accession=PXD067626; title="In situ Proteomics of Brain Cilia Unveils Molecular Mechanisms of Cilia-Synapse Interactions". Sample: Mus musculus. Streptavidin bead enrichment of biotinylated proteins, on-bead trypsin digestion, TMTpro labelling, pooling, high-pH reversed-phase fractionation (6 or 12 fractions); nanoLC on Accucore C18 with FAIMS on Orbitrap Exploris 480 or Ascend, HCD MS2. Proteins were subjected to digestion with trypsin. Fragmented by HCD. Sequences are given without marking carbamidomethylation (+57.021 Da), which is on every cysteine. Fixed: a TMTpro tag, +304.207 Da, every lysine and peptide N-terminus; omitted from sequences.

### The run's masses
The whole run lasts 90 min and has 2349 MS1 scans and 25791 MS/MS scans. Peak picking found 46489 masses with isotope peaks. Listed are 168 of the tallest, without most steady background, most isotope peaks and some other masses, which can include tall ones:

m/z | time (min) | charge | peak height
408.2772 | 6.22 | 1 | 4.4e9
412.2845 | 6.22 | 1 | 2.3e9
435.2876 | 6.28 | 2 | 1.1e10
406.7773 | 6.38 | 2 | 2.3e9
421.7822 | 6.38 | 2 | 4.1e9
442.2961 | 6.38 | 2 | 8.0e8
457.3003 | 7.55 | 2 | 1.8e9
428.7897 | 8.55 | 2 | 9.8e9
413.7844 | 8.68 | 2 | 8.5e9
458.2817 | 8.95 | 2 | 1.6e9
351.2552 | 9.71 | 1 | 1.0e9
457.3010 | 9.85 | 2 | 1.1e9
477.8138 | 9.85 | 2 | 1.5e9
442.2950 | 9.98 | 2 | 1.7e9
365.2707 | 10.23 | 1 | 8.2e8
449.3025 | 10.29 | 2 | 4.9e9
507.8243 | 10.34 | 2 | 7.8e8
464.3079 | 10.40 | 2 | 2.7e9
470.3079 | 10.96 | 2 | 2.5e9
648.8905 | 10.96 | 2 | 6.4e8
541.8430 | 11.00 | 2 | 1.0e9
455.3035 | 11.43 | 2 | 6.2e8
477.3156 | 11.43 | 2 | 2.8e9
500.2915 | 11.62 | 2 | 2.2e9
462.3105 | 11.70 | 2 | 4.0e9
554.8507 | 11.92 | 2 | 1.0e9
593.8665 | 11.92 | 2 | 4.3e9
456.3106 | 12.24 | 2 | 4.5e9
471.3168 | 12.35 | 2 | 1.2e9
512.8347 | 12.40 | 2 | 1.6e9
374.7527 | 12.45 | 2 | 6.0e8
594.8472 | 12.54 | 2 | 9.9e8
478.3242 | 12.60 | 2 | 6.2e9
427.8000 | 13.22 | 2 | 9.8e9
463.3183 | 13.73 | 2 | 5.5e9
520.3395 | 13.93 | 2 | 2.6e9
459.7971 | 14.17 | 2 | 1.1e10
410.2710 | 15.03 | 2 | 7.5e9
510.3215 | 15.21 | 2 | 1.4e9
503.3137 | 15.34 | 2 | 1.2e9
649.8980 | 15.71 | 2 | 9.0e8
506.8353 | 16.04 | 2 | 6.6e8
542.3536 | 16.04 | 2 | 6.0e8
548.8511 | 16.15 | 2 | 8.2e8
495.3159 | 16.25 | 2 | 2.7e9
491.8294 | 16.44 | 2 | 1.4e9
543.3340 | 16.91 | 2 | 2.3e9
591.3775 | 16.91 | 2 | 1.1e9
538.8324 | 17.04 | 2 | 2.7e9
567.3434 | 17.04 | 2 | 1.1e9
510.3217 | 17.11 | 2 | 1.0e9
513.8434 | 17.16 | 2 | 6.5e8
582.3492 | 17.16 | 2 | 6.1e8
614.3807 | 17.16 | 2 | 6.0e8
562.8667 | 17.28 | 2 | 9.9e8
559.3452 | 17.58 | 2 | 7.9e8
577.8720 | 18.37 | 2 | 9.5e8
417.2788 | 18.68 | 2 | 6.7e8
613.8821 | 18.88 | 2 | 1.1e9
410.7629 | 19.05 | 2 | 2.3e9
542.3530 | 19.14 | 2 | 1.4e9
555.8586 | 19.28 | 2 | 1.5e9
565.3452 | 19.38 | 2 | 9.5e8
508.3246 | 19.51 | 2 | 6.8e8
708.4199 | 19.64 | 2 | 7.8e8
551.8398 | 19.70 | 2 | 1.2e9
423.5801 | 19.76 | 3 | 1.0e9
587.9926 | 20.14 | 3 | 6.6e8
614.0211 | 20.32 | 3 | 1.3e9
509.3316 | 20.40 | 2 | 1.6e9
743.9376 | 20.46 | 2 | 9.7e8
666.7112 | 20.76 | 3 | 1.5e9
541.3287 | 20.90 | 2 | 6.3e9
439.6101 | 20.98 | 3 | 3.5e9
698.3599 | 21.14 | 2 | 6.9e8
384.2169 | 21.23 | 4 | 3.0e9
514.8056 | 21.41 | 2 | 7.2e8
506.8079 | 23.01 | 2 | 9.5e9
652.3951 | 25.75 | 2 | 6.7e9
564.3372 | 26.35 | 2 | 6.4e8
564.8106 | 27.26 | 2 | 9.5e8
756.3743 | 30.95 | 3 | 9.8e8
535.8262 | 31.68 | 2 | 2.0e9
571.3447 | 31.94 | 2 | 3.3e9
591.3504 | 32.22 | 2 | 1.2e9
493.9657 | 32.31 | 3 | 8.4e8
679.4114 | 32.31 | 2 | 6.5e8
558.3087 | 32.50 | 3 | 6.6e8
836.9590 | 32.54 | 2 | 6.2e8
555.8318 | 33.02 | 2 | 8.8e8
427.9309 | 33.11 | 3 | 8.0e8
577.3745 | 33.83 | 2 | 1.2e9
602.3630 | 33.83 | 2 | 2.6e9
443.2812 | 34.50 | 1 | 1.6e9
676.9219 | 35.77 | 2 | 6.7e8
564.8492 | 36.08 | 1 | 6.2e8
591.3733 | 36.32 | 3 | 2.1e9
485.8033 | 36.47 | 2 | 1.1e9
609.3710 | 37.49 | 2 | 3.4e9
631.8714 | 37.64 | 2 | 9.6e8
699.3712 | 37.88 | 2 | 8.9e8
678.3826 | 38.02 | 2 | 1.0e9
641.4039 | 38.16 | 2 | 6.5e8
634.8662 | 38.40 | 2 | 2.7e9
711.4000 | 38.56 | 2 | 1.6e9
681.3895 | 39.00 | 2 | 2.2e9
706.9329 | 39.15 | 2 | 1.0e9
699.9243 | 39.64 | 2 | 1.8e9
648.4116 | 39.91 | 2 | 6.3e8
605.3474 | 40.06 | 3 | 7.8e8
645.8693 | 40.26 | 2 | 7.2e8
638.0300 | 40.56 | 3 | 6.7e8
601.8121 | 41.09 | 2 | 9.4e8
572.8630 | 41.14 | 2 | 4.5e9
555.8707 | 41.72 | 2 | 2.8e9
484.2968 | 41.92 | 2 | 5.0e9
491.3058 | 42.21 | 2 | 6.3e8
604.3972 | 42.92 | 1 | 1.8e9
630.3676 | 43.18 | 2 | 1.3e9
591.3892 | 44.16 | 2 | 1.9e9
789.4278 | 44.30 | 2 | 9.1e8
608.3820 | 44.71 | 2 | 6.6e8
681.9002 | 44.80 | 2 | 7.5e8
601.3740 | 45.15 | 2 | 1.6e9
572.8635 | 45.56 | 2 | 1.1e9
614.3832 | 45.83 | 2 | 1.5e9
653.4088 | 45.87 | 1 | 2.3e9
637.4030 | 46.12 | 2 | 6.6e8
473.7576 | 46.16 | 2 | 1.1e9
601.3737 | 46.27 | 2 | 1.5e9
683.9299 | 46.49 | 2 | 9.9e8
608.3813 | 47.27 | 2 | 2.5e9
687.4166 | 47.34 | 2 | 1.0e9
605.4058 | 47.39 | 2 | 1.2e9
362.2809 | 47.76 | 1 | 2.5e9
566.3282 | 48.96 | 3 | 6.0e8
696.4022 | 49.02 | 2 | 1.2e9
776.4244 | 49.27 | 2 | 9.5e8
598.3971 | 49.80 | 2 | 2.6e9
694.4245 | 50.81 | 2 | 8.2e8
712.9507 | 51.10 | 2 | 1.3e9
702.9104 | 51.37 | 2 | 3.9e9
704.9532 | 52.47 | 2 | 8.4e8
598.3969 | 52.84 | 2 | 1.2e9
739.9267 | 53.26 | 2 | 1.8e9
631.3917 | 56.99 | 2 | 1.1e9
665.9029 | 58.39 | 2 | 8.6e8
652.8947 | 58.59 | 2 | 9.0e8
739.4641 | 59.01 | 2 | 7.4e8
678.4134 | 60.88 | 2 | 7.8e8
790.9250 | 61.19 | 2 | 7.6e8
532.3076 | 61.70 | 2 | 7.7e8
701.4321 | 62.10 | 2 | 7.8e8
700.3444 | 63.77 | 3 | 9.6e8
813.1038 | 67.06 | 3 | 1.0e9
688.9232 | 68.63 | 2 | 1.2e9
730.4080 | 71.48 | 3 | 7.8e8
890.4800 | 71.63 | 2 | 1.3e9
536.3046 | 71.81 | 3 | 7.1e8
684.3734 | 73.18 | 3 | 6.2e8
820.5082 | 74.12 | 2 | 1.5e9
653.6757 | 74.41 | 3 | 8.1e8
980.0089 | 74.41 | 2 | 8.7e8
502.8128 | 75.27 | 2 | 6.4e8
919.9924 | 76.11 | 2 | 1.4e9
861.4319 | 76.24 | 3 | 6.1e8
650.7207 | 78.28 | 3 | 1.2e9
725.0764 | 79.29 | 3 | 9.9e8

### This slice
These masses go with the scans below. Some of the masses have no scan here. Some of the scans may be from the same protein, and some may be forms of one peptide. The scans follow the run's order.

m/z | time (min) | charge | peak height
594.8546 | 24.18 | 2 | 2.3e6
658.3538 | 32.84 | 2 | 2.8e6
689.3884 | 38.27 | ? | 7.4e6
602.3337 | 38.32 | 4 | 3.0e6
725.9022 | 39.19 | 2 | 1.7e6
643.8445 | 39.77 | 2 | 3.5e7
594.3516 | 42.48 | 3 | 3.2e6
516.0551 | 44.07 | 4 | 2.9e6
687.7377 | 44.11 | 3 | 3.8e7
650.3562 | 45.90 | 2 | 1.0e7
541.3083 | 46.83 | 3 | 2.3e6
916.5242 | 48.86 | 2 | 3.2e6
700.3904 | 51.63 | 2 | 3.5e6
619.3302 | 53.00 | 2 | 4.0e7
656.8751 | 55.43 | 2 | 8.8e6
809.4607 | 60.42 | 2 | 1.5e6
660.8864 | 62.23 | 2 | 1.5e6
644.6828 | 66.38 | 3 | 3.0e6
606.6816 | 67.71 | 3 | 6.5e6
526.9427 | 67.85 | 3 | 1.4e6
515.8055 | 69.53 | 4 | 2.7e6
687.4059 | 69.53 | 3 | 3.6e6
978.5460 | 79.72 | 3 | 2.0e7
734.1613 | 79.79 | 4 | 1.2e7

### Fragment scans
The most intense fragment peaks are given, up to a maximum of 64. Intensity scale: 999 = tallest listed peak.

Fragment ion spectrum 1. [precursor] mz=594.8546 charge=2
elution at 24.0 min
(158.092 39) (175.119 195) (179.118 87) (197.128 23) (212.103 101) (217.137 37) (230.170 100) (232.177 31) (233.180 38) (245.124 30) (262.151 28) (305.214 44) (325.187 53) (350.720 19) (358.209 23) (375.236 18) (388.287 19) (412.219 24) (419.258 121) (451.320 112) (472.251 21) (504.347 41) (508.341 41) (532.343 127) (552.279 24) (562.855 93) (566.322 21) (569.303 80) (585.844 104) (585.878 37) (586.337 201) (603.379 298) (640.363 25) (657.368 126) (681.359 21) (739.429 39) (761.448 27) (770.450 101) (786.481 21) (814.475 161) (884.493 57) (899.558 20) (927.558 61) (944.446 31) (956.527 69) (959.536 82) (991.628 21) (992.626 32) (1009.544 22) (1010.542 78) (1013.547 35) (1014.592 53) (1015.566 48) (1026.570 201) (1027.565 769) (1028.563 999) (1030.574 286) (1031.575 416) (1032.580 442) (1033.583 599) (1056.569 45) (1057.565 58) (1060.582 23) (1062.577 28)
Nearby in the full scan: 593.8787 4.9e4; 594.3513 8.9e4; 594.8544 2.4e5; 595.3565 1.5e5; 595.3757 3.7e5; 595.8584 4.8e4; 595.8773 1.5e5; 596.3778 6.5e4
Sequence: NIAPNISR (prob. 0.99)
Source protein: Serrate RNA effector molecule homolog (Srrt, Q99MR6)
Peak identities:
175.119	y(1)+
262.151	y(2)+
375.236	y(3)+
586.337	y(5)+
657.368	y(6)+
770.450	y(7)+
419.258	b(1)+
532.343	b(2)+
603.379	b(3)+
814.475	b(5)+
927.558	b(6)+
1014.592	b(7)+
158.092	y(1)-NH3+
245.124	y(2)-NH3+
358.209	y(3)-NH3+
472.251	y(4)-NH3+
569.303	y(5)-NH3+
504.347	a(2)+
786.481	a(5)+
899.558	a(6)+
585.844	precursor-H2O++
325.187	int. PNI
412.219	int. PNIS
305.214	whole tag

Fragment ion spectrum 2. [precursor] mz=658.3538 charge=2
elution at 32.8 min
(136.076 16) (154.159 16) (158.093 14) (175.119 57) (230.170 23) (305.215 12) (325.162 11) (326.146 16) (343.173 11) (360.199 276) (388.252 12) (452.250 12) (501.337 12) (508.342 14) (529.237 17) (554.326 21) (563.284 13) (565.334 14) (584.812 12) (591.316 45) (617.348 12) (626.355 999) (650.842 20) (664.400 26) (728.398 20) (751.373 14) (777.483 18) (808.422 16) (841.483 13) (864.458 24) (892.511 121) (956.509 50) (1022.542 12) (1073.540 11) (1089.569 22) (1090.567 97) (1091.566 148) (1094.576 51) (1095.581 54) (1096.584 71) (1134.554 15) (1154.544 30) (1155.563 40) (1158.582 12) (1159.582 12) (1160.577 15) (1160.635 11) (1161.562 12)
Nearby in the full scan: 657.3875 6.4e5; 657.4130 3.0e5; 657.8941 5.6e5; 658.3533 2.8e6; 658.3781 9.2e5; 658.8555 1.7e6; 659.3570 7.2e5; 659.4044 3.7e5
Sequence: M[+15.9949]LYLDGQR (prob. 0.99)
Source protein: Acyl-coenzyme A thioesterase 9, mitochondrial (Acot9, Q9R0X4) (or a close relative)
Peak identities:
175.119	y(1)+
360.199	y(3)+
751.373	y(6)+
864.458	y(7)+
452.250	b(1)+
565.334	b(2)+
728.398	b(3)+
841.483	b(4)+
956.509	b(5)+
158.093	y(1)-NH3+
343.173	y(3)-NH3+
501.337	b(2)-CH4SO+
664.400	b(3)-CH4SO+
777.483	b(4)-CH4SO+
892.511	b(5)-CH4SO+
626.355	precursor-CH4SO++
136.076	Y immonium
305.215	whole tag

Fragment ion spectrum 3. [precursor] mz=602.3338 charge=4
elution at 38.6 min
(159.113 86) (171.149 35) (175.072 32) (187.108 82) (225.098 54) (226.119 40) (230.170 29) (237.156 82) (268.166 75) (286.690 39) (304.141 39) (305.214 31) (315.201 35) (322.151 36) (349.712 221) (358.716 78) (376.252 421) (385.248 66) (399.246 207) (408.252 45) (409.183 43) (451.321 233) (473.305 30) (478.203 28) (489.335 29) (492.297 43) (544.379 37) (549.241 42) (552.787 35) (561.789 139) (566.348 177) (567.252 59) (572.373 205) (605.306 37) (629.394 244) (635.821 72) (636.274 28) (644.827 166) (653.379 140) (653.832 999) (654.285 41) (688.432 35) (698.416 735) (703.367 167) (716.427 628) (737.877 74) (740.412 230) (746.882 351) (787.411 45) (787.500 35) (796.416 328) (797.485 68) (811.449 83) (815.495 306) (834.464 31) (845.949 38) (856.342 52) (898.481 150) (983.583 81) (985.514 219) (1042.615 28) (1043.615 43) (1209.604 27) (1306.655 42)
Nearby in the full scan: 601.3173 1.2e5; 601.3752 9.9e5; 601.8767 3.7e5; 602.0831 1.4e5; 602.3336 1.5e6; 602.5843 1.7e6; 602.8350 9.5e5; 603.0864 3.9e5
Sequence: APVGSVVSVPSHSSASSDK (prob. 0.99)
Source protein: Arf-GAP domain and FG repeat-containing protein 1 (Agfg1, Q8K2K6)
Peak identities:
451.321	y(1)+
566.348	y(2)+
653.379	y(3)+
740.412	y(4)+
811.449	y(5)+
898.481	y(6)+
985.514	y(7)+
561.789	y(8)++
1209.604	y(9)+
605.306	y(9)++
1306.655	y(10)+
653.832	y(10)++
703.367	y(11)++
746.882	y(12)++
796.416	y(13)++
845.949	y(14)++
376.252	b(1)+
473.305	b(2)+
572.373	b(3)+
629.394	b(4)+
716.427	b(5)+
815.495	b(6)+
552.787	y(8)-H2O++
644.827	y(10)-H2O++
737.877	y(12)-H2O++
787.411	y(13)-H2O++
698.416	b(5)-H2O+
797.485	b(6)-H2O+
983.583	b(8)-H2O+
544.379	a(3)+
688.432	a(5)+
787.500	a(6)+
159.113	int. SV-CO
175.072	int. SS
187.108	int. SV
225.098	int. SH
304.141	int. PSH-H2O
322.151	int. PSH
385.248	int. VVSV
409.183	int. PSHS
567.252	int. PSHSSA
305.214	whole tag

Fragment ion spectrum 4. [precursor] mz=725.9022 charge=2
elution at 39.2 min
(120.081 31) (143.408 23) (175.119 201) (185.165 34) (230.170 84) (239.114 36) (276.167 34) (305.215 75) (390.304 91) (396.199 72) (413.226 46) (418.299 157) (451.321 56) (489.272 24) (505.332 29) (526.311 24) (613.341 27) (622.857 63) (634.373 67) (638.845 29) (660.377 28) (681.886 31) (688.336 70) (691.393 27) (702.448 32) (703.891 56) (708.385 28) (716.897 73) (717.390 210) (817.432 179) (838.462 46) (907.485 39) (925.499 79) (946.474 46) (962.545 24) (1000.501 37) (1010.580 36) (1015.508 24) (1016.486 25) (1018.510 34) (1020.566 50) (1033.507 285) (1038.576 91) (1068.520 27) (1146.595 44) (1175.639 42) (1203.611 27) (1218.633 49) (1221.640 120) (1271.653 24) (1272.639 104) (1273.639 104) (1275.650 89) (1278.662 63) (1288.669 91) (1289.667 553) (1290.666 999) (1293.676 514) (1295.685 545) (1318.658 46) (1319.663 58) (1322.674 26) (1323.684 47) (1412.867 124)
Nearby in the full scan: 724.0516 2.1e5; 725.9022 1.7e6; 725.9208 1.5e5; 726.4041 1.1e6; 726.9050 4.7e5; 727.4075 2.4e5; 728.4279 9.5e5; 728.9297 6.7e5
Sequence: LSEGFSIHTR (prob. 0.99)
Source protein: Proteasome subunit beta type-1 (Psmb1, O09061)
Peak identities:
175.119	y(1)+
276.167	y(2)+
413.226	y(3)+
526.311	y(4)+
613.341	y(5)+
817.432	y(7)+
946.474	y(8)+
1033.507	y(9)+
418.299	b(1)+
505.332	b(2)+
634.373	b(3)+
691.393	b(4)+
838.462	b(5)+
925.499	b(6)+
1038.576	b(7)+
1175.639	b(8)+
638.845	b(9)++
396.199	y(3)-NH3+
1016.486	y(9)-NH3+
907.485	b(6)-H2O+
1020.566	b(7)-H2O+
390.304	a(1)+
1010.580	a(7)+
716.897	precursor-H2O++
717.390	precursor-NH3++
120.081	F immonium
305.215	whole tag

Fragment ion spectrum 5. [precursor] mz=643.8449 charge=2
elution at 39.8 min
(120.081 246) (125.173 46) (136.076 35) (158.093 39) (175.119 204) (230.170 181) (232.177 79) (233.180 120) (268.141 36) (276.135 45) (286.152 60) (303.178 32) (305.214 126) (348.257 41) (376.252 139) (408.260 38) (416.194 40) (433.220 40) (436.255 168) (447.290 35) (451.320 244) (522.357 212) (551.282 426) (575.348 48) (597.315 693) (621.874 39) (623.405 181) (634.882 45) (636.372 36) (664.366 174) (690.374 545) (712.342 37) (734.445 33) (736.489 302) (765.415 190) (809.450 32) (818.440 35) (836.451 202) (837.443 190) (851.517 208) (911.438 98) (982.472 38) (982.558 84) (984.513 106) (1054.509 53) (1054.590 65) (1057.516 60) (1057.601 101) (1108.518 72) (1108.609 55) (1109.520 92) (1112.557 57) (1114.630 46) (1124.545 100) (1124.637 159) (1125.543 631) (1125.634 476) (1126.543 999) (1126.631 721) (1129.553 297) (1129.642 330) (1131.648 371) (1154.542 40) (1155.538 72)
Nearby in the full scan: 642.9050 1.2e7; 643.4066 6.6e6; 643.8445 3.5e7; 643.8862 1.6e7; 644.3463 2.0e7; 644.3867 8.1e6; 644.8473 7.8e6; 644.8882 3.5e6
Sequence: AAQDFFQR (prob. 0.99)
Source protein: AP-2 complex subunit alpha-1 (Ap2a1, P17426)
Peak identities:
175.119	y(1)+
303.178	y(2)+
597.315	y(4)+
712.342	y(5)+
911.438	y(7)+
376.252	b(1)+
447.290	b(2)+
575.348	b(3)+
690.374	b(4)+
837.443	b(5)+
984.513	b(6)+
158.093	y(1)-NH3+
286.152	y(2)-NH3+
433.220	y(3)-NH3+
348.257	a(1)+
809.450	a(5)+
120.081	F immonium
305.214	whole tag

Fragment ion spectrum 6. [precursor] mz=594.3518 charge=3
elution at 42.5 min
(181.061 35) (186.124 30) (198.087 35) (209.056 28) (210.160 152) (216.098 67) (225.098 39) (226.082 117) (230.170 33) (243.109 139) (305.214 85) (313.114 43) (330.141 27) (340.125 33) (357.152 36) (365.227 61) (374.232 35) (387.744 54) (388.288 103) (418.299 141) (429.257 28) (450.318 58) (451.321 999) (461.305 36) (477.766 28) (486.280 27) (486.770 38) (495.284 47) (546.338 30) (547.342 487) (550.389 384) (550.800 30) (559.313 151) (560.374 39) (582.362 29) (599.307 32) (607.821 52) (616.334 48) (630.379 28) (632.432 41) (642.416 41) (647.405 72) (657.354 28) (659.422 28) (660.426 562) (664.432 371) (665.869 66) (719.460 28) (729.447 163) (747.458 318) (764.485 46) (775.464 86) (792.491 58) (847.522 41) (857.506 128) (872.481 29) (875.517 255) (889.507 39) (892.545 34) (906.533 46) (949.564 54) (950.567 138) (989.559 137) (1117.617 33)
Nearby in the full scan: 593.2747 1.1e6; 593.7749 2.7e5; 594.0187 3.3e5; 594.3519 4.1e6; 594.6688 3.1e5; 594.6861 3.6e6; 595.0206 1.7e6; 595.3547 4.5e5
Sequence: LELSQNQNVK (prob. 0.99)
Source protein: Transferrin receptor protein 1 (Tfrc, Q62351)
Peak identities:
451.321	y(1)+
550.389	y(2)+
664.432	y(3)+
792.491	y(4)+
906.533	y(5)+
418.299	b(1)+
547.342	b(2)+
660.426	b(3)+
747.458	b(4)+
875.517	b(5)+
989.559	b(6)+
1117.617	b(7)+
647.405	y(3)-NH3+
775.464	y(4)-NH3+
889.507	y(5)-NH3+
642.416	b(3)-H2O+
729.447	b(4)-H2O+
857.506	b(5)-H2O+
632.432	a(3)+
719.460	a(4)+
847.522	a(5)+
198.087	int. SQ-H2O
216.098	int. SQ
243.109	int. QN
330.141	int. SQN
357.152	int. NQN
305.214	whole tag

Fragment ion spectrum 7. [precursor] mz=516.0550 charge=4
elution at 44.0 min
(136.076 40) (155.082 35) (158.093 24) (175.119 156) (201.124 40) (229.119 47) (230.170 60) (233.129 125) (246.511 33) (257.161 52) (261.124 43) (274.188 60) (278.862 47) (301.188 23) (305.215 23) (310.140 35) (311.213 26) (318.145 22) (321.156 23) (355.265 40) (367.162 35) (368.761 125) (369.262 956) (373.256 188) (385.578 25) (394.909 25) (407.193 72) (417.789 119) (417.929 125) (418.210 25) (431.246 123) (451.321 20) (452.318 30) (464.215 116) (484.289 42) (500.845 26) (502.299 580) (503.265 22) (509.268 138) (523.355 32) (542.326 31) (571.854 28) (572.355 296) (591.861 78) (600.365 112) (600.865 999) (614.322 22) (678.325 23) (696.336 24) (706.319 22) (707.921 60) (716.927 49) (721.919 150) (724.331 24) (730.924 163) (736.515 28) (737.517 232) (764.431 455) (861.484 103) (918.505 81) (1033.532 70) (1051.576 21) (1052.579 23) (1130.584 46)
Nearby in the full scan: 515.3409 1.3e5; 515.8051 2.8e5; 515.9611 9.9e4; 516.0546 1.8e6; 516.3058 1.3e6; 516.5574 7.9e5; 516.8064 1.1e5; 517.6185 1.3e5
Sequence: KPPPDGPYVEVVR (prob. 0.99)
Source protein: Glutathione S-transferase A4 (Gsta4, P24472)
Peak identities:
175.119	y(1)+
274.188	y(2)+
373.256	y(3)+
502.299	y(4)+
301.188	y(5)++
764.431	y(6)+
861.484	y(7)+
431.246	y(7)++
918.505	y(8)+
1033.532	y(9)+
1130.584	y(10)+
614.322	y(11)++
737.517	b(1)+
369.262	b(1)++
417.789	b(2)++
572.355	b(5)++
600.865	b(6)++
730.924	b(8)++
158.093	y(1)-NH3+
257.161	y(2)-NH3+
484.289	y(4)-H2O+
591.861	b(6)-H2O++
721.919	b(8)-H2O++
155.082	int. GP
201.124	int. VE-CO
229.119	int. VE
233.129	int. PY-CO
261.124	int. PY
310.140	int. PPD
318.145	int. GPY
367.162	int. PPDG
407.193	int. PPPD
464.215	int. PPPDG
136.076	Y immonium
305.215	whole tag

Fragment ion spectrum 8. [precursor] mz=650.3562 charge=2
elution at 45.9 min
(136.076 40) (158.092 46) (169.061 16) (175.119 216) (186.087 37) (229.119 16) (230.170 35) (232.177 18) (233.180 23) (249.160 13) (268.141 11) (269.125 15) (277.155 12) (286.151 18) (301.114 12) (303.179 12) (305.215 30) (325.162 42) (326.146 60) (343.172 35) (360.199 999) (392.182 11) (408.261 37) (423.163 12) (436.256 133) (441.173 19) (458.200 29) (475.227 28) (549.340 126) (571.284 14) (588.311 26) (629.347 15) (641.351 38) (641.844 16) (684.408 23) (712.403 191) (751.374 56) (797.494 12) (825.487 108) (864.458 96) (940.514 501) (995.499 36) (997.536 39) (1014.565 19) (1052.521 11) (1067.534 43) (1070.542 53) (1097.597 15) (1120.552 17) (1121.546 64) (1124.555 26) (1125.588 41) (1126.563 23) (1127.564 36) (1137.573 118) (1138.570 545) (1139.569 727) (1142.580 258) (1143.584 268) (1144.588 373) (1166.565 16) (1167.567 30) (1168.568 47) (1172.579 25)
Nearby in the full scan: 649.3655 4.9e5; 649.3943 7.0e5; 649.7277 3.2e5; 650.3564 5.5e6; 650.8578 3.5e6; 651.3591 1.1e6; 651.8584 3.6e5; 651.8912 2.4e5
Against scan 2, the neutral mass is about 16.00 Da lighter. Recurring here: that scan's y(1)+, y(3)+, y(6)+ and y(7)+. Moved by the same mass: scan 2's b(1)+ to 436.256, b(2)+ to 549.340, b(3)+ to 712.403, b(4)+ to 825.487, b(5)+ to 940.514.
Sequence: MLYLDGQR (prob. 0.99)
Source protein: Acyl-coenzyme A thioesterase 9, mitochondrial (Acot9, Q9R0X4) (or a close relative)
Peak identities:
175.119	y(1)+
303.179	y(2)+
360.199	y(3)+
475.227	y(4)+
588.311	y(5)+
751.374	y(6)+
864.458	y(7)+
436.256	b(1)+
549.340	b(2)+
712.403	b(3)+
825.487	b(4)+
940.514	b(5)+
997.536	b(6)+
1125.588	b(7)+
158.092	y(1)-NH3+
286.151	y(2)-NH3+
343.172	y(3)-NH3+
458.200	y(4)-NH3+
571.284	y(5)-NH3+
408.261	a(1)+
684.408	a(3)+
797.494	a(4)+
1097.597	a(7)+
641.351	precursor-H2O++
641.844	precursor-NH3++
186.087	int. GQ
229.119	int. LD
249.160	int. LY-CO
277.155	int. LY
301.114	int. DGQ
392.182	int. YLD
136.076	Y immonium
305.215	whole tag

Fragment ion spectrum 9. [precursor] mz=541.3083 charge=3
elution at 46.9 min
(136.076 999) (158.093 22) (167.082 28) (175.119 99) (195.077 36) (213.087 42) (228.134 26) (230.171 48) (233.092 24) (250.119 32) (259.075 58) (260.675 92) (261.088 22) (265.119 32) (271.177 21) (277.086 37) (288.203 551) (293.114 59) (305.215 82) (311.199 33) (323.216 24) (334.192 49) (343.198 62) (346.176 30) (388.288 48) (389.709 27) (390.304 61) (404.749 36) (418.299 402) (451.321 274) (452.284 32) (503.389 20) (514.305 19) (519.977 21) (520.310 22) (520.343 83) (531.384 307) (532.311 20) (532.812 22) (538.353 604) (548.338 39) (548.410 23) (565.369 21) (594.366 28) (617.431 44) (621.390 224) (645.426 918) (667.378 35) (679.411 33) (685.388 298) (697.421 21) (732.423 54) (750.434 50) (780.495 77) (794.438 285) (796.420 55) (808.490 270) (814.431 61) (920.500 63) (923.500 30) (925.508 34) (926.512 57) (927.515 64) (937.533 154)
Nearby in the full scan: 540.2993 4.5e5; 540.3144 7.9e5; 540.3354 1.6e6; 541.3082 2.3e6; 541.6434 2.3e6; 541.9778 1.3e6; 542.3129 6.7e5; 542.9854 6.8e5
Sequence: LINYEM[+15.9949]SK (prob. 0.99)
Source protein: Mitochondrial pyruvate carrier 1 (Mpc1, P63030)
Peak identities:
451.321	y(1)+
538.353	y(2)+
685.388	y(3)+
343.198	y(3)++
814.431	y(4)+
418.299	b(1)+
531.384	b(2)+
645.426	b(3)+
808.490	b(4)+
937.533	b(5)+
520.343	y(2)-H2O+
260.675	y(2)-H2O++
621.390	y(3)-CH4SO+
667.378	y(3)-H2O+
311.199	y(3)-CH4SO++
334.192	y(3)-H2O++
750.434	y(4)-CH4SO+
796.420	y(4)-H2O+
920.500	b(5)-NH3+
390.304	a(1)+
503.389	a(2)+
617.431	a(3)+
780.495	a(4)+
519.977	precursor-CH4SO+++
228.134	int. IN
259.075	int. EM[+15.9949]-H2O
265.119	int. YE-CO
277.086	int. EM[+15.9949]
293.114	int. YE
136.076	Y immonium
305.215	whole tag
520.310	precursor-CH4SO+++ isotope

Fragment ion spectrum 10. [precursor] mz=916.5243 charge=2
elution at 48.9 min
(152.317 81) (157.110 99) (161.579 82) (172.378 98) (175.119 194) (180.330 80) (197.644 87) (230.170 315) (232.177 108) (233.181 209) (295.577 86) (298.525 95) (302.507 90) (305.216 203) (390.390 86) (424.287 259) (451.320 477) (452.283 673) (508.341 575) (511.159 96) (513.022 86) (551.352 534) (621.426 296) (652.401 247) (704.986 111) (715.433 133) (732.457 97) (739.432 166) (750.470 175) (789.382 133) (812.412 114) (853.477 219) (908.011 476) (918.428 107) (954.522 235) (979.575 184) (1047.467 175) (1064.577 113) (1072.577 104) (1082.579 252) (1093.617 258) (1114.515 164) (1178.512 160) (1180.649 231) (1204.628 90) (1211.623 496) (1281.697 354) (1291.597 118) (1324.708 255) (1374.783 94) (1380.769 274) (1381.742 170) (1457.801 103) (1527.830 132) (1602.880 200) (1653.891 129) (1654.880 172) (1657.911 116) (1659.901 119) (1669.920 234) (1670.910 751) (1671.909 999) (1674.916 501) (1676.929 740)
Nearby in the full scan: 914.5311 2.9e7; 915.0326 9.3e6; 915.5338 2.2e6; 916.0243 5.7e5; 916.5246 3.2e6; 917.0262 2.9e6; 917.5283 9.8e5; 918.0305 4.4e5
Sequence: FVTSNTQELGK (prob. 0.99)
Source protein: Serrate RNA effector molecule homolog (Srrt, Q99MR6)
Peak identities:
451.320	y(1)+
508.341	y(2)+
621.426	y(3)+
750.470	y(4)+
979.575	y(6)+
1093.617	y(7)+
1180.649	y(8)+
1281.697	y(9)+
1380.769	y(10)+
452.283	b(1)+
551.352	b(2)+
652.401	b(3)+
739.432	b(4)+
853.477	b(5)+
954.522	b(6)+
1082.579	b(7)+
1211.623	b(8)+
1324.708	b(9)+
1381.742	b(10)+
732.457	y(4)-H2O+
1064.577	b(7)-H2O+
424.287	a(1)+
908.011	precursor-NH3++
305.216	whole tag

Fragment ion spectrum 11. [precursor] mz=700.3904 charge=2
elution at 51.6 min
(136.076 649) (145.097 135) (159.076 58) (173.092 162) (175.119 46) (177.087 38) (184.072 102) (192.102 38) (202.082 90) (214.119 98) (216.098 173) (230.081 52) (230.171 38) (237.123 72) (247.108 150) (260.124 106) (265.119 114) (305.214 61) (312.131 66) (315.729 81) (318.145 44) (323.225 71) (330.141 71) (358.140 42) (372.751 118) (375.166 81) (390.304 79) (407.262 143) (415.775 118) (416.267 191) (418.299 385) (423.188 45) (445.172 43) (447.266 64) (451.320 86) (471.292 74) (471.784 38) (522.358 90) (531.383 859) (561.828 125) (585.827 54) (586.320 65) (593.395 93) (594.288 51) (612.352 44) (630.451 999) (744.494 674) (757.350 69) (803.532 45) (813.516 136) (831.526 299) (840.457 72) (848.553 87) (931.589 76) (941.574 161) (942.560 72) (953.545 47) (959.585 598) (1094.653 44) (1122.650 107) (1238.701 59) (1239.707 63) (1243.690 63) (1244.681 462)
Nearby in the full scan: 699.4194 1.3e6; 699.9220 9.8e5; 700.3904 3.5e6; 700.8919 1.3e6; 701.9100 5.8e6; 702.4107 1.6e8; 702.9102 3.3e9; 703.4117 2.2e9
Sequence: ILVNSQYTAS (prob. 0.99)
Source protein: Alpha-1,3/1,6-mannosyltransferase ALG2 (Alg2, Q9DBE8)
Peak identities:
177.087	y(2)+
418.299	b(1)+
531.383	b(2)+
630.451	b(3)+
744.494	b(4)+
831.526	b(5)+
959.585	b(6)+
1122.650	b(7)+
159.076	y(2)-H2O+
260.124	y(3)-H2O+
423.188	y(4)-H2O+
813.516	b(5)-H2O+
941.574	b(6)-H2O+
942.560	b(6)-NH3+
390.304	a(1)+
803.532	a(5)+
931.589	a(6)+
1094.653	a(7)+
145.097	int. TA-CO
173.092	int. TA
184.072	int. NS-H2O
202.082	int. NS
214.119	int. VN
216.098	int. SQ
237.123	int. YT-CO
247.108	int. YT-H2O
265.119	int. YT
312.131	int. NSQ-H2O
330.141	int. NSQ
136.076	Y immonium
305.214	whole tag

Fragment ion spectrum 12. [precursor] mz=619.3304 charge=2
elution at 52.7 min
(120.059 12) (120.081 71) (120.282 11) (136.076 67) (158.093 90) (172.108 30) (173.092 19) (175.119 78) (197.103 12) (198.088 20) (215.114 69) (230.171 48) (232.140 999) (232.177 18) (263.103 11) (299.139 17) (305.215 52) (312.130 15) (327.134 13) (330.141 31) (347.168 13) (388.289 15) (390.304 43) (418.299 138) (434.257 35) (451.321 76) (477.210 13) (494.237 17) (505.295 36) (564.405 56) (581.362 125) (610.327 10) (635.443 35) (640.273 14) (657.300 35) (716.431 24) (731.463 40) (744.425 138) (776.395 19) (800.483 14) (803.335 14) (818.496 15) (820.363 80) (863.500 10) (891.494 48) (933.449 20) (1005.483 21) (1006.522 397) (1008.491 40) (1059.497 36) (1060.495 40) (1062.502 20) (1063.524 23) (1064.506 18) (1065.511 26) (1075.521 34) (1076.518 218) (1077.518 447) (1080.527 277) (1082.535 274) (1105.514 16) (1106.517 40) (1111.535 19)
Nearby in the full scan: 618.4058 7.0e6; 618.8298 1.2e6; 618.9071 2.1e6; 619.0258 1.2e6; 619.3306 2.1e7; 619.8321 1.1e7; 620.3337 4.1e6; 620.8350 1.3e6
Sequence: LYYFN[+0.9840]GR (prob. 0.99)
Source protein: Glutathione S-transferase A4 (Gsta4, P24472)
Peak identities:
175.119	y(1)+
232.140	y(2)+
347.168	y(3)+
494.237	y(4)+
657.300	y(5)+
820.363	y(6)+
418.299	b(1)+
581.362	b(2)+
744.425	b(3)+
891.494	b(4)+
1006.522	b(5)+
158.093	y(1)-NH3+
215.114	y(2)-NH3+
330.141	y(3)-NH3+
477.210	y(4)-NH3+
640.273	y(5)-NH3+
803.335	y(6)-NH3+
390.304	a(1)+
716.431	a(3)+
863.500	a(4)+
610.327	precursor-H2O++
263.103	int. FN[+0.9840]
299.139	int. YY-CO
327.134	int. YY
120.081	F immonium
136.076	Y immonium
305.215	whole tag

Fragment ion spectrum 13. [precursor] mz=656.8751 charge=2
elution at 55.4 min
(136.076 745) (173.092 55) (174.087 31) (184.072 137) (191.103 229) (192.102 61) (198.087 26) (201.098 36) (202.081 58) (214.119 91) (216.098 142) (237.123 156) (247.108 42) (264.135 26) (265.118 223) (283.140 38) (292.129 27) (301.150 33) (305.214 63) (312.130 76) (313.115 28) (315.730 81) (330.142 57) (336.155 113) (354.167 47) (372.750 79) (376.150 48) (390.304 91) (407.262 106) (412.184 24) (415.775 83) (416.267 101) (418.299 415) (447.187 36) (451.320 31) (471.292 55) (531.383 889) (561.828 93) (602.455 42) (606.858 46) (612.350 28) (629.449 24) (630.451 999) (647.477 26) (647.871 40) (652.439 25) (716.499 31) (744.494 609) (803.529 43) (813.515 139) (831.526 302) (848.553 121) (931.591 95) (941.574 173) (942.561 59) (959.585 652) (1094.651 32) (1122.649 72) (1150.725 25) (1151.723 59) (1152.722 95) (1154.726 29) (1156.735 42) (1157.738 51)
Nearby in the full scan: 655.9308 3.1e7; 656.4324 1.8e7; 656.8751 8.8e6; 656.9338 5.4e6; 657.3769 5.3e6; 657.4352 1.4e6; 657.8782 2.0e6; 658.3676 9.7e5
Against scan 11, this peptide measures about 87.03 Da lighter. Shared peaks include scan 11's b(1)+, b(2)+, b(3)+, b(4)+, b(5)+, b(6)+ and b(7)+.
Sequence: ILVNSQYTA (prob. 0.99)
Source protein: Alpha-1,3/1,6-mannosyltransferase ALG2 (Alg2, Q9DBE8)
Peak identities:
191.103	y(2)+
354.167	y(3)+
418.299	b(1)+
531.383	b(2)+
630.451	b(3)+
744.494	b(4)+
831.526	b(5)+
959.585	b(6)+
1122.649	b(7)+
173.092	y(2)-H2O+
336.155	y(3)-H2O+
813.515	b(5)-H2O+
941.574	b(6)-H2O+
942.561	b(6)-NH3+
390.304	a(1)+
602.455	a(3)+
716.499	a(4)+
803.529	a(5)+
931.591	a(6)+
1094.651	a(7)+
647.871	precursor-H2O++
174.087	int. NS-CO
184.072	int. NS-H2O
198.087	int. SQ-H2O
202.081	int. NS
214.119	int. VN
216.098	int. SQ
237.123	int. YT-CO
247.108	int. YT-H2O
264.135	int. QY-CO
265.118	int. YT
283.140	int. VNS-H2O
292.129	int. QY
301.150	int. VNS
312.130	int. NSQ-H2O
330.142	int. NSQ
136.076	Y immonium
305.214	whole tag

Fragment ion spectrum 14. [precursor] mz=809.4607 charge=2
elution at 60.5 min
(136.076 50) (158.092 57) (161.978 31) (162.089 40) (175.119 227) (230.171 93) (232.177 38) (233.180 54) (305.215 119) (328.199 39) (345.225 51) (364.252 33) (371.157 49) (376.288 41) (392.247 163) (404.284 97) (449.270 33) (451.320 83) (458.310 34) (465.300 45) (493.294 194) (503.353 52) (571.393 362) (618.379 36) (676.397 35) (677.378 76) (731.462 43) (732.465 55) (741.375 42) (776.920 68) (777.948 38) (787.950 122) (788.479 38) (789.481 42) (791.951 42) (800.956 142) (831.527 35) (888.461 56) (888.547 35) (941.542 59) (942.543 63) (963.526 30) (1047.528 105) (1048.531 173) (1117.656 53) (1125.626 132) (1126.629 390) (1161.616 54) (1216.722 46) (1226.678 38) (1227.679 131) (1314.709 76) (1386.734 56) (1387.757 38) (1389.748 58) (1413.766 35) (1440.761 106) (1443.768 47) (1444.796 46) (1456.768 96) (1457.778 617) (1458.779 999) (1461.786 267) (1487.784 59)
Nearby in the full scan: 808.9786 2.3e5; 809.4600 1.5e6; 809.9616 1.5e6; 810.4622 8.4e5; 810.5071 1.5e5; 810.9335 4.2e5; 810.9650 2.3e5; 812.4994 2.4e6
Sequence: STPSPSADLLGLR (prob. 0.99)
Source protein: AP-2 complex subunit alpha-1 (Ap2a1, P17426)
Peak identities:
175.119	y(1)+
345.225	y(3)+
458.310	y(4)+
571.393	y(5)+
941.542	y(9)+
1125.626	y(11)+
1226.678	y(12)+
392.247	b(1)+
493.294	b(2)+
677.378	b(4)+
1047.528	b(8)+
158.092	y(1)-NH3+
328.199	y(3)-NH3+
364.252	a(1)+
465.300	a(2)+
371.157	int. PSAD
305.215	whole tag
942.543	y(9)+ isotope

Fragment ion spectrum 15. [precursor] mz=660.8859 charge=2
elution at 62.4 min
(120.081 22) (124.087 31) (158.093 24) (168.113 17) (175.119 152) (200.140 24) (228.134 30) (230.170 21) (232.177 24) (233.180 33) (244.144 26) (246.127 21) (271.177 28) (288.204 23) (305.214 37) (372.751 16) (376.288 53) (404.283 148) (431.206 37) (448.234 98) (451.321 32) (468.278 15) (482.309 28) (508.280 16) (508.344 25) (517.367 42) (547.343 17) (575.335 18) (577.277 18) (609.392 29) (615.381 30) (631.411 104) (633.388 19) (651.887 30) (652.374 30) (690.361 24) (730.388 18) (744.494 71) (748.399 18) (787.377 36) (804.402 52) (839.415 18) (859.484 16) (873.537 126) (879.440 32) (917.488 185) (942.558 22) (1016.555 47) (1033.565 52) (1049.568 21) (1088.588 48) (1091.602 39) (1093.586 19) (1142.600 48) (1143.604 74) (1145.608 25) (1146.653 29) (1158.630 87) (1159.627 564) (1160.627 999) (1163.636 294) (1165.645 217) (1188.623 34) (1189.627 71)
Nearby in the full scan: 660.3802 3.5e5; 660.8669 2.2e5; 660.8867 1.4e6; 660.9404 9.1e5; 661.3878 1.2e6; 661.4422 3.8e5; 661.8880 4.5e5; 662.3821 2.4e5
Sequence: VLNIECLR (prob. 0.99)
Source protein: AP-2 complex subunit alpha-1 (Ap2a1, P17426)
Peak identities:
175.119	y(1)+
288.204	y(2)+
448.234	y(3)+
577.277	y(4)+
690.361	y(5)+
804.402	y(6)+
917.488	y(7)+
404.283	b(1)+
517.367	b(2)+
631.411	b(3)+
744.494	b(4)+
873.537	b(5)+
1033.565	b(6)+
1146.653	b(7)+
158.093	y(1)-NH3+
271.177	y(2)-NH3+
431.206	y(3)-NH3+
787.377	y(6)-NH3+
376.288	a(1)+
651.887	precursor-H2O++
652.374	precursor-NH3++
305.214	whole tag

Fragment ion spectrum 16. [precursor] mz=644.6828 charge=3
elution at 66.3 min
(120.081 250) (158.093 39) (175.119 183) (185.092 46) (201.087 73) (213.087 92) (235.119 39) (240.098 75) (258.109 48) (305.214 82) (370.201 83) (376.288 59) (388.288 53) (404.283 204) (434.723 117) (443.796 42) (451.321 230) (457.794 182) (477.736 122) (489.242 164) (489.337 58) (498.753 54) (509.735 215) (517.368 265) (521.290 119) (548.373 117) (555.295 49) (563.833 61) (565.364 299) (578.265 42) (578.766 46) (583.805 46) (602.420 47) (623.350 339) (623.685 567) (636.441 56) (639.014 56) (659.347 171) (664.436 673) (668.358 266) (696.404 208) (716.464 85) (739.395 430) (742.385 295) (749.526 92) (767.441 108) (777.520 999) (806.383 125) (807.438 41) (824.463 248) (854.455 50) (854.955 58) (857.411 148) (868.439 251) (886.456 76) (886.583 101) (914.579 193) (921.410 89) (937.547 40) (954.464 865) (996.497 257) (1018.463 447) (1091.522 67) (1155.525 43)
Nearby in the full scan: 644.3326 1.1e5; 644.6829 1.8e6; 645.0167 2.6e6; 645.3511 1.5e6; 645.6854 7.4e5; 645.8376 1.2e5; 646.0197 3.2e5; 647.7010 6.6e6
Sequence: VLFLHPDM[+15.9949]GIGGAER (prob. 0.99)
Source protein: Alpha-1,3/1,6-mannosyltransferase ALG2 (Alg2, Q9DBE8)
Peak identities:
175.119	y(1)+
489.242	y(5)+
659.347	y(7)+
806.383	y(8)+
921.410	y(9)+
1018.463	y(10)+
509.735	y(10)++
1155.525	y(11)+
578.265	y(11)++
404.283	b(1)+
517.368	b(2)+
664.436	b(3)+
777.520	b(4)+
914.579	b(5)+
457.794	b(5)++
563.833	b(7)++
158.093	y(1)-NH3+
742.385	y(8)-CH4SO+
857.411	y(9)-CH4SO+
954.464	y(10)-CH4SO+
477.736	y(10)-CH4SO++
1091.522	y(11)-CH4SO+
376.288	a(1)+
636.441	a(3)+
749.526	a(4)+
886.583	a(5)+
623.350	precursor-CH4SO+++
639.014	precursor-NH3+++
185.092	int. PD-CO
201.087	int. AE
213.087	int. PD
235.119	int. HP
240.098	int. GAE-H2O
258.109	int. GAE
120.081	F immonium
305.214	whole tag
578.766	y(11)++ isotope
623.685	precursor-CH4SO+++ isotope

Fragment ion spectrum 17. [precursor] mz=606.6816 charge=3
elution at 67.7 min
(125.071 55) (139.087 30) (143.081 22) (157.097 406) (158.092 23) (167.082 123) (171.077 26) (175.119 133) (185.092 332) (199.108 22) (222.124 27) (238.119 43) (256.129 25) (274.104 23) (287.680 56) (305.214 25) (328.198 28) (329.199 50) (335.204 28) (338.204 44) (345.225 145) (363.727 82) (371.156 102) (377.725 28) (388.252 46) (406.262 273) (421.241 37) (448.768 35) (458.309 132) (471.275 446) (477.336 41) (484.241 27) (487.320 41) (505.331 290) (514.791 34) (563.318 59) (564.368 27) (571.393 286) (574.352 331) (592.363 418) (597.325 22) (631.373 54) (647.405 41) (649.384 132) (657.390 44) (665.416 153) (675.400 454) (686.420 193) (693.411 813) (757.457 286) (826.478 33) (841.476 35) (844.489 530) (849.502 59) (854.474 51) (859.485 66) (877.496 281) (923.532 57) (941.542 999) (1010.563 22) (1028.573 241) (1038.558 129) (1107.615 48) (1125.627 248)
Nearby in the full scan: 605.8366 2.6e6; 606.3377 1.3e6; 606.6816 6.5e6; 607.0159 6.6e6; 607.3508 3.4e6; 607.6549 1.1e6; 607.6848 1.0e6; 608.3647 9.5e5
Relative to scan 14, this peptide measures about 200.12 Da heavier. Recurring here: scan 14's y(1)+, y(3)+, y(4)+, y(5)+, y(9)+ and y(11)+. Shifted by that mass: scan 14's b(1)+ to 592.363 (b(3)+ here), b(2)+ to 693.411 (b(4)+ here), b(4)+ to 877.496 (b(6)+ here).
Sequence: TVSTPSPSADLLGLR (prob. 0.99)
Source protein: AP-2 complex subunit alpha-1 (Ap2a1, P17426)
Peak identities:
175.119	y(1)+
345.225	y(3)+
458.309	y(4)+
571.393	y(5)+
686.420	y(6)+
757.457	y(7)+
844.489	y(8)+
941.542	y(9)+
471.275	y(9)++
1028.573	y(10)+
514.791	y(10)++
1125.627	y(11)+
563.318	y(11)++
406.262	b(1)+
505.331	b(2)+
592.363	b(3)+
693.411	b(4)+
877.496	b(6)+
158.092	y(1)-NH3+
328.198	y(3)-NH3+
335.204	y(6)-NH3++
826.478	y(8)-H2O+
923.532	y(9)-H2O+
1010.563	y(10)-H2O+
1107.615	y(11)-H2O+
487.320	b(2)-H2O+
574.352	b(3)-H2O+
675.400	b(4)-H2O+
859.485	b(6)-H2O+
477.336	a(2)+
564.368	a(3)+
665.416	a(4)+
849.502	a(6)+
157.097	int. PS-CO
167.082	int. PS-H2O
185.092	int. PS
199.108	int. TP
238.119	int. PSA-H2O
256.129	int. PSA
274.104	int. SAD
371.156	int. PSAD
484.241	int. PSADL
597.325	int. PSADLL
305.214	whole tag

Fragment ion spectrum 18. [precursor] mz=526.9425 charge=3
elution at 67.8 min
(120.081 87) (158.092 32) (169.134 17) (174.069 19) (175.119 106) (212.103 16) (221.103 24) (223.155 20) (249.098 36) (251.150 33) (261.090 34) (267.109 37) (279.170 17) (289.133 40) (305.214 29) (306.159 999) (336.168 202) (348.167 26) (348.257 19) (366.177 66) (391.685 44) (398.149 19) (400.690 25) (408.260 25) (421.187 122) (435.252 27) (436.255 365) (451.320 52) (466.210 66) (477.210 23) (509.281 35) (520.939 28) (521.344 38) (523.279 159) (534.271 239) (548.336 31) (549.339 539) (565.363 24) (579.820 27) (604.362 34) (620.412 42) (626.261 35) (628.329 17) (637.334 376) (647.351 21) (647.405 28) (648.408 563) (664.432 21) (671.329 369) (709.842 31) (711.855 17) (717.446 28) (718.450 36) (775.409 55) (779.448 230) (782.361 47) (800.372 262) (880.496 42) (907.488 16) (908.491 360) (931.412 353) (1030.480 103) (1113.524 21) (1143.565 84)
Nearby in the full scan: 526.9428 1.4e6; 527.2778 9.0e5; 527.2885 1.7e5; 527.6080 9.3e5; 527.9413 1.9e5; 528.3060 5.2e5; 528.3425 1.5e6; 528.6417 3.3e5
Sequence: MLVMEHLDMR (prob. 0.99)
Source protein: Ketosamine-3-kinase (Fn3krp, Q8K274)
Peak identities:
175.119	y(1)+
306.159	y(2)+
421.187	y(3)+
534.271	y(4)+
671.329	y(5)+
336.168	y(5)++
800.372	y(6)+
400.690	y(6)++
931.412	y(7)+
466.210	y(7)++
1030.480	y(8)+
1143.565	y(9)+
436.255	b(1)+
549.339	b(2)+
648.408	b(3)+
779.448	b(4)+
908.491	b(5)+
523.279	b(6)++
579.820	b(7)++
637.334	b(8)++
158.092	y(1)-NH3+
289.133	y(2)-NH3+
782.361	y(6)-H2O+
391.685	y(6)-H2O++
628.329	b(8)-H2O++
408.260	a(1)+
521.344	a(2)+
620.412	a(3)+
880.496	a(5)+
520.939	precursor-H2O+++
223.155	int. HL-CO
249.098	int. EH-H2O
251.150	int. HL
261.090	int. ME
267.109	int. EH
366.177	int. HLD
398.149	int. MEH
305.214	whole tag

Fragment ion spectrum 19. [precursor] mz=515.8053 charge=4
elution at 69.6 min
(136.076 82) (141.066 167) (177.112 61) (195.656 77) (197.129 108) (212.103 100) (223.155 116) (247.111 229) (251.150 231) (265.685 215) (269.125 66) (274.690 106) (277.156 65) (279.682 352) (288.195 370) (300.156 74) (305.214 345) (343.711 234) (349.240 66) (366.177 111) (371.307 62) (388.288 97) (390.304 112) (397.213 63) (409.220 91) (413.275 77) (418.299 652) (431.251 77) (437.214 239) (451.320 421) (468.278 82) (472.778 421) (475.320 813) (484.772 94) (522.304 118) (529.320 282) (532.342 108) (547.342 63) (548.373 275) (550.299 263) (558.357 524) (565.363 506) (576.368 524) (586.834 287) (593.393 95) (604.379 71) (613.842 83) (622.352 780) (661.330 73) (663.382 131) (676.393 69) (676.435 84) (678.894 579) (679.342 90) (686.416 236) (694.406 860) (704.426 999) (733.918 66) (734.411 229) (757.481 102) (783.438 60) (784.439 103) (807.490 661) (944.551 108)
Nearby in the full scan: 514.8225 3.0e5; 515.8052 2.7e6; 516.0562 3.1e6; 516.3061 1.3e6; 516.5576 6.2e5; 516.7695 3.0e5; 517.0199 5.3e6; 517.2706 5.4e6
Sequence: LGTQLADLHLENK (prob. 0.99)
Source protein: Ketosamine-3-kinase (Fn3krp, Q8K274)
Peak identities:
451.320	y(1)+
565.363	y(2)+
694.406	y(3)+
807.490	y(4)+
944.551	y(5)+
472.778	y(5)++
529.320	y(6)++
586.834	y(7)++
622.352	y(8)++
678.894	y(9)++
418.299	b(1)+
475.320	b(2)+
576.368	b(3)+
704.426	b(4)+
676.393	y(3)-H2O+
613.842	y(8)-NH3++
733.918	y(10)-H2O++
734.411	y(10)-NH3++
784.439	y(11)-H2O++
558.357	b(3)-H2O+
686.416	b(4)-H2O+
390.304	a(1)+
548.373	a(3)+
676.435	a(4)+
223.155	int. LH-CO
251.150	int. LH
300.156	int. LAD
366.177	int. DLH
437.214	int. ADLH
305.214	whole tag

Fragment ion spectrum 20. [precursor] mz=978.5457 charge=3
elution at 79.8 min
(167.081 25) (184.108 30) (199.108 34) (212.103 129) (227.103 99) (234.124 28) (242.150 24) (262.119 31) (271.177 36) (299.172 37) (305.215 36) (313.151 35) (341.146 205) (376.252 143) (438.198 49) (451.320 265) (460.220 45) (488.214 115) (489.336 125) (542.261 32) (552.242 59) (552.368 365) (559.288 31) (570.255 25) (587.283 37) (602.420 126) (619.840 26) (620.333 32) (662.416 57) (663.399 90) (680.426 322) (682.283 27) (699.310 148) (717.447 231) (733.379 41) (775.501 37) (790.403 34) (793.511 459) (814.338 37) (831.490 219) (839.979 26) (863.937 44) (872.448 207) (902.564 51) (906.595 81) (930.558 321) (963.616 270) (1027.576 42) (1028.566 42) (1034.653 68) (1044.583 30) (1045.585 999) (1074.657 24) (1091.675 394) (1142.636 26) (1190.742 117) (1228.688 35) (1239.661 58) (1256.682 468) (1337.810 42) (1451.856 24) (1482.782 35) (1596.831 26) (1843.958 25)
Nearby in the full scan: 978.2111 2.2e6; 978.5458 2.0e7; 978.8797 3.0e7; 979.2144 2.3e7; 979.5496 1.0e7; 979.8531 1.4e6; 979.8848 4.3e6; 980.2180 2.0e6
Sequence: ALLDNVDPNPENFVGAGIIQTK (prob. 0.99)
Source protein: AP-2 complex subunit alpha-1 (Ap2a1, P17426)
Peak identities:
451.320	y(1)+
552.368	y(2)+
680.426	y(3)+
793.511	y(4)+
906.595	y(5)+
963.616	y(6)+
1034.653	y(7)+
1091.675	y(8)+
1190.742	y(9)+
1337.810	y(10)+
1451.856	y(11)+
376.252	b(1)+
489.336	b(2)+
602.420	b(3)+
717.447	b(4)+
831.490	b(5)+
930.558	b(6)+
1045.585	b(7)+
1142.636	b(8)+
1256.682	b(9)+
1482.782	b(11)+
1596.831	b(12)+
662.416	y(3)-H2O+
663.399	y(3)-NH3+
775.501	y(4)-H2O+
1074.657	y(8)-NH3+
1027.576	b(7)-H2O+
1028.566	b(7)-NH3+
1239.661	b(9)-NH3+
902.564	a(6)+
1228.688	a(9)+
184.108	int. PN-CO
199.108	int. PE-CO
212.103	int. PN
227.103	int. PE
234.124	int. NF-CO
242.150	int. IQ
262.119	int. NF
299.172	int. GAGI
341.146	int. NPE
438.198	int. PNPE
488.214	int. PENF
552.242	int. PNPEN
587.283	int. PENFV
699.310	int. PNPENF
305.215	whole tag

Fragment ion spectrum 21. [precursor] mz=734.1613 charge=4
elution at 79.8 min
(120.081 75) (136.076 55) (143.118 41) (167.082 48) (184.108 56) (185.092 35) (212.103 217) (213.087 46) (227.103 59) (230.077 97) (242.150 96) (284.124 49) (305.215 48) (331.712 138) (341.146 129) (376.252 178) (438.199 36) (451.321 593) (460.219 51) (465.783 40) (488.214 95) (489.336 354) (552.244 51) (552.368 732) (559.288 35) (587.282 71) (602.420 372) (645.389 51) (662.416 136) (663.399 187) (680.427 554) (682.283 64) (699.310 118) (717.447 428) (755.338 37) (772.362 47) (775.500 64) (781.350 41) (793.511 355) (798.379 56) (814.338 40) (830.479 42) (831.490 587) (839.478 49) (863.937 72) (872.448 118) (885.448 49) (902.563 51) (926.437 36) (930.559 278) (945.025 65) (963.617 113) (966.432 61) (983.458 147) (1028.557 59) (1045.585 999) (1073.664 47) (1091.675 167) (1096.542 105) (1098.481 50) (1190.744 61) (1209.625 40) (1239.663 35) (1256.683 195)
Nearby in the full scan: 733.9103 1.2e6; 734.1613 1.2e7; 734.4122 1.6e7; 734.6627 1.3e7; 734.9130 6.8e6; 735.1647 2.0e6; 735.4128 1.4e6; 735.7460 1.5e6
Same neutral mass as scan 20, in a different charge state and at about the same time. The peaks in common include scan 20's b(9)+, y(1)+, y(2)+, y(3)+, y(4)+, y(6)+, y(8)+ and y(9)+.
Sequence: ALLDNVDPNPENFVGAGIIQTK (prob. 0.99)
Source protein: AP-2 complex subunit alpha-1 (Ap2a1, P17426)
Peak identities:
451.321	y(1)+
552.368	y(2)+
680.427	y(3)+
793.511	y(4)+
963.617	y(6)+
1091.675	y(8)+
1190.744	y(9)+
839.478	y(13)++
945.025	y(15)++
376.252	b(1)+
489.336	b(2)+
602.420	b(3)+
717.447	b(4)+
831.490	b(5)+
930.559	b(6)+
1045.585	b(7)+
1256.683	b(9)+
662.416	y(3)-H2O+
663.399	y(3)-NH3+
331.712	y(3)-H2O++
775.500	y(4)-H2O+
1073.664	y(8)-H2O+
830.479	y(13)-H2O++
1028.557	b(7)-NH3+
1239.663	b(9)-NH3+
902.563	a(6)+
184.108	int. PN-CO
185.092	int. DP-CO
212.103	int. PN
213.087	int. DP
227.103	int. PE
230.077	int. DN
242.150	int. IQ
341.146	int. NPE
438.199	int. PNPE
488.214	int. PENF
552.244	int. PNPEN
587.282	int. PENFV
699.310	int. PNPENF
120.081	F immonium
305.215	whole tag

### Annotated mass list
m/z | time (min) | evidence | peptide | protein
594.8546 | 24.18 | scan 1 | NIAPNISR | Srrt
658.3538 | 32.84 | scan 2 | M[+15.9949]LYLDGQR | Acot9 (or a close relative)
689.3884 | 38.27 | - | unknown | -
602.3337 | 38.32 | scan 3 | APVGSVVSVPSHSSASSDK | Agfg1
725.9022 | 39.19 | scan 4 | LSEGFSIHTR | Psmb1
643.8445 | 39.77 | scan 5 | AAQDFFQR | Ap2a1
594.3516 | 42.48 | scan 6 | LELSQNQNVK | Tfrc
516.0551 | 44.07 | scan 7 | KPPPDGPYVEVVR | Gsta4
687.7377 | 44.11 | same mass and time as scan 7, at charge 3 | KPPPDGPYVEVVR | Gsta4
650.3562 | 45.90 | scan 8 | MLYLDGQR | Acot9 (or a close relative)
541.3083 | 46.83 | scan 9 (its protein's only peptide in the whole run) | LINYEM[+15.9949]SK | Mpc1 (rests on one peptide)
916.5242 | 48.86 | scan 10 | FVTSNTQELGK | Srrt
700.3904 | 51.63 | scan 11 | ILVNSQYTAS | Alg2
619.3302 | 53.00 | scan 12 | LYYFN[+0.9840]GR | Gsta4
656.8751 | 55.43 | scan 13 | ILVNSQYTA | Alg2
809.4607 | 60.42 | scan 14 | STPSPSADLLGLR | Ap2a1
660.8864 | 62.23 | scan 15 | VLNIECLR | Ap2a1
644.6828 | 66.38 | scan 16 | VLFLHPDM[+15.9949]GIGGAER | Alg2
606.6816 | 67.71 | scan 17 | TVSTPSPSADLLGLR | Ap2a1
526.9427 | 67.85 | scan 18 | MLVMEHLDMR | Fn3krp
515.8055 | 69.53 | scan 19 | LGTQLADLHLENK | Fn3krp
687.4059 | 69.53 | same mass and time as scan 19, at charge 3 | LGTQLADLHLENK | Fn3krp
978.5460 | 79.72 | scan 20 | ALLDNVDPNPENFVGAGIIQTK | Ap2a1
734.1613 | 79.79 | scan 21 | ALLDNVDPNPENFVGAGIIQTK | Ap2a1

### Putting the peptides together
- Scans 1 and 10: 2 peptides of Serrate RNA effector molecule homolog (Srrt, Q99MR6). These scans cover residues 426-433 and 699-709 of its 875 residues.
- Scans 5, 14, 15, 17, 20 and 21: 5 peptides of AP-2 complex subunit alpha-1 (Ap2a1, P17426). These scans cover residues 650-664, 825-832, 871-878 and 914-935 of its 977 residues.
- Scans 7 and 12: 2 peptides of Glutathione S-transferase A4 (Gsta4, P24472). These scans cover residues 7-13 and 205-217 of its 222 residues.
- Scans 11, 13 and 16: 3 peptides of Alpha-1,3/1,6-mannosyltransferase ALG2 (Alg2, Q9DBE8). These scans cover residues 17-31 and 173-182 of its 415 residues.
- Scans 18 and 19: 2 peptides of Ketosamine-3-kinase (Fn3krp, Q8K274). These scans cover residues 85-94 and 103-115 of its 309 residues.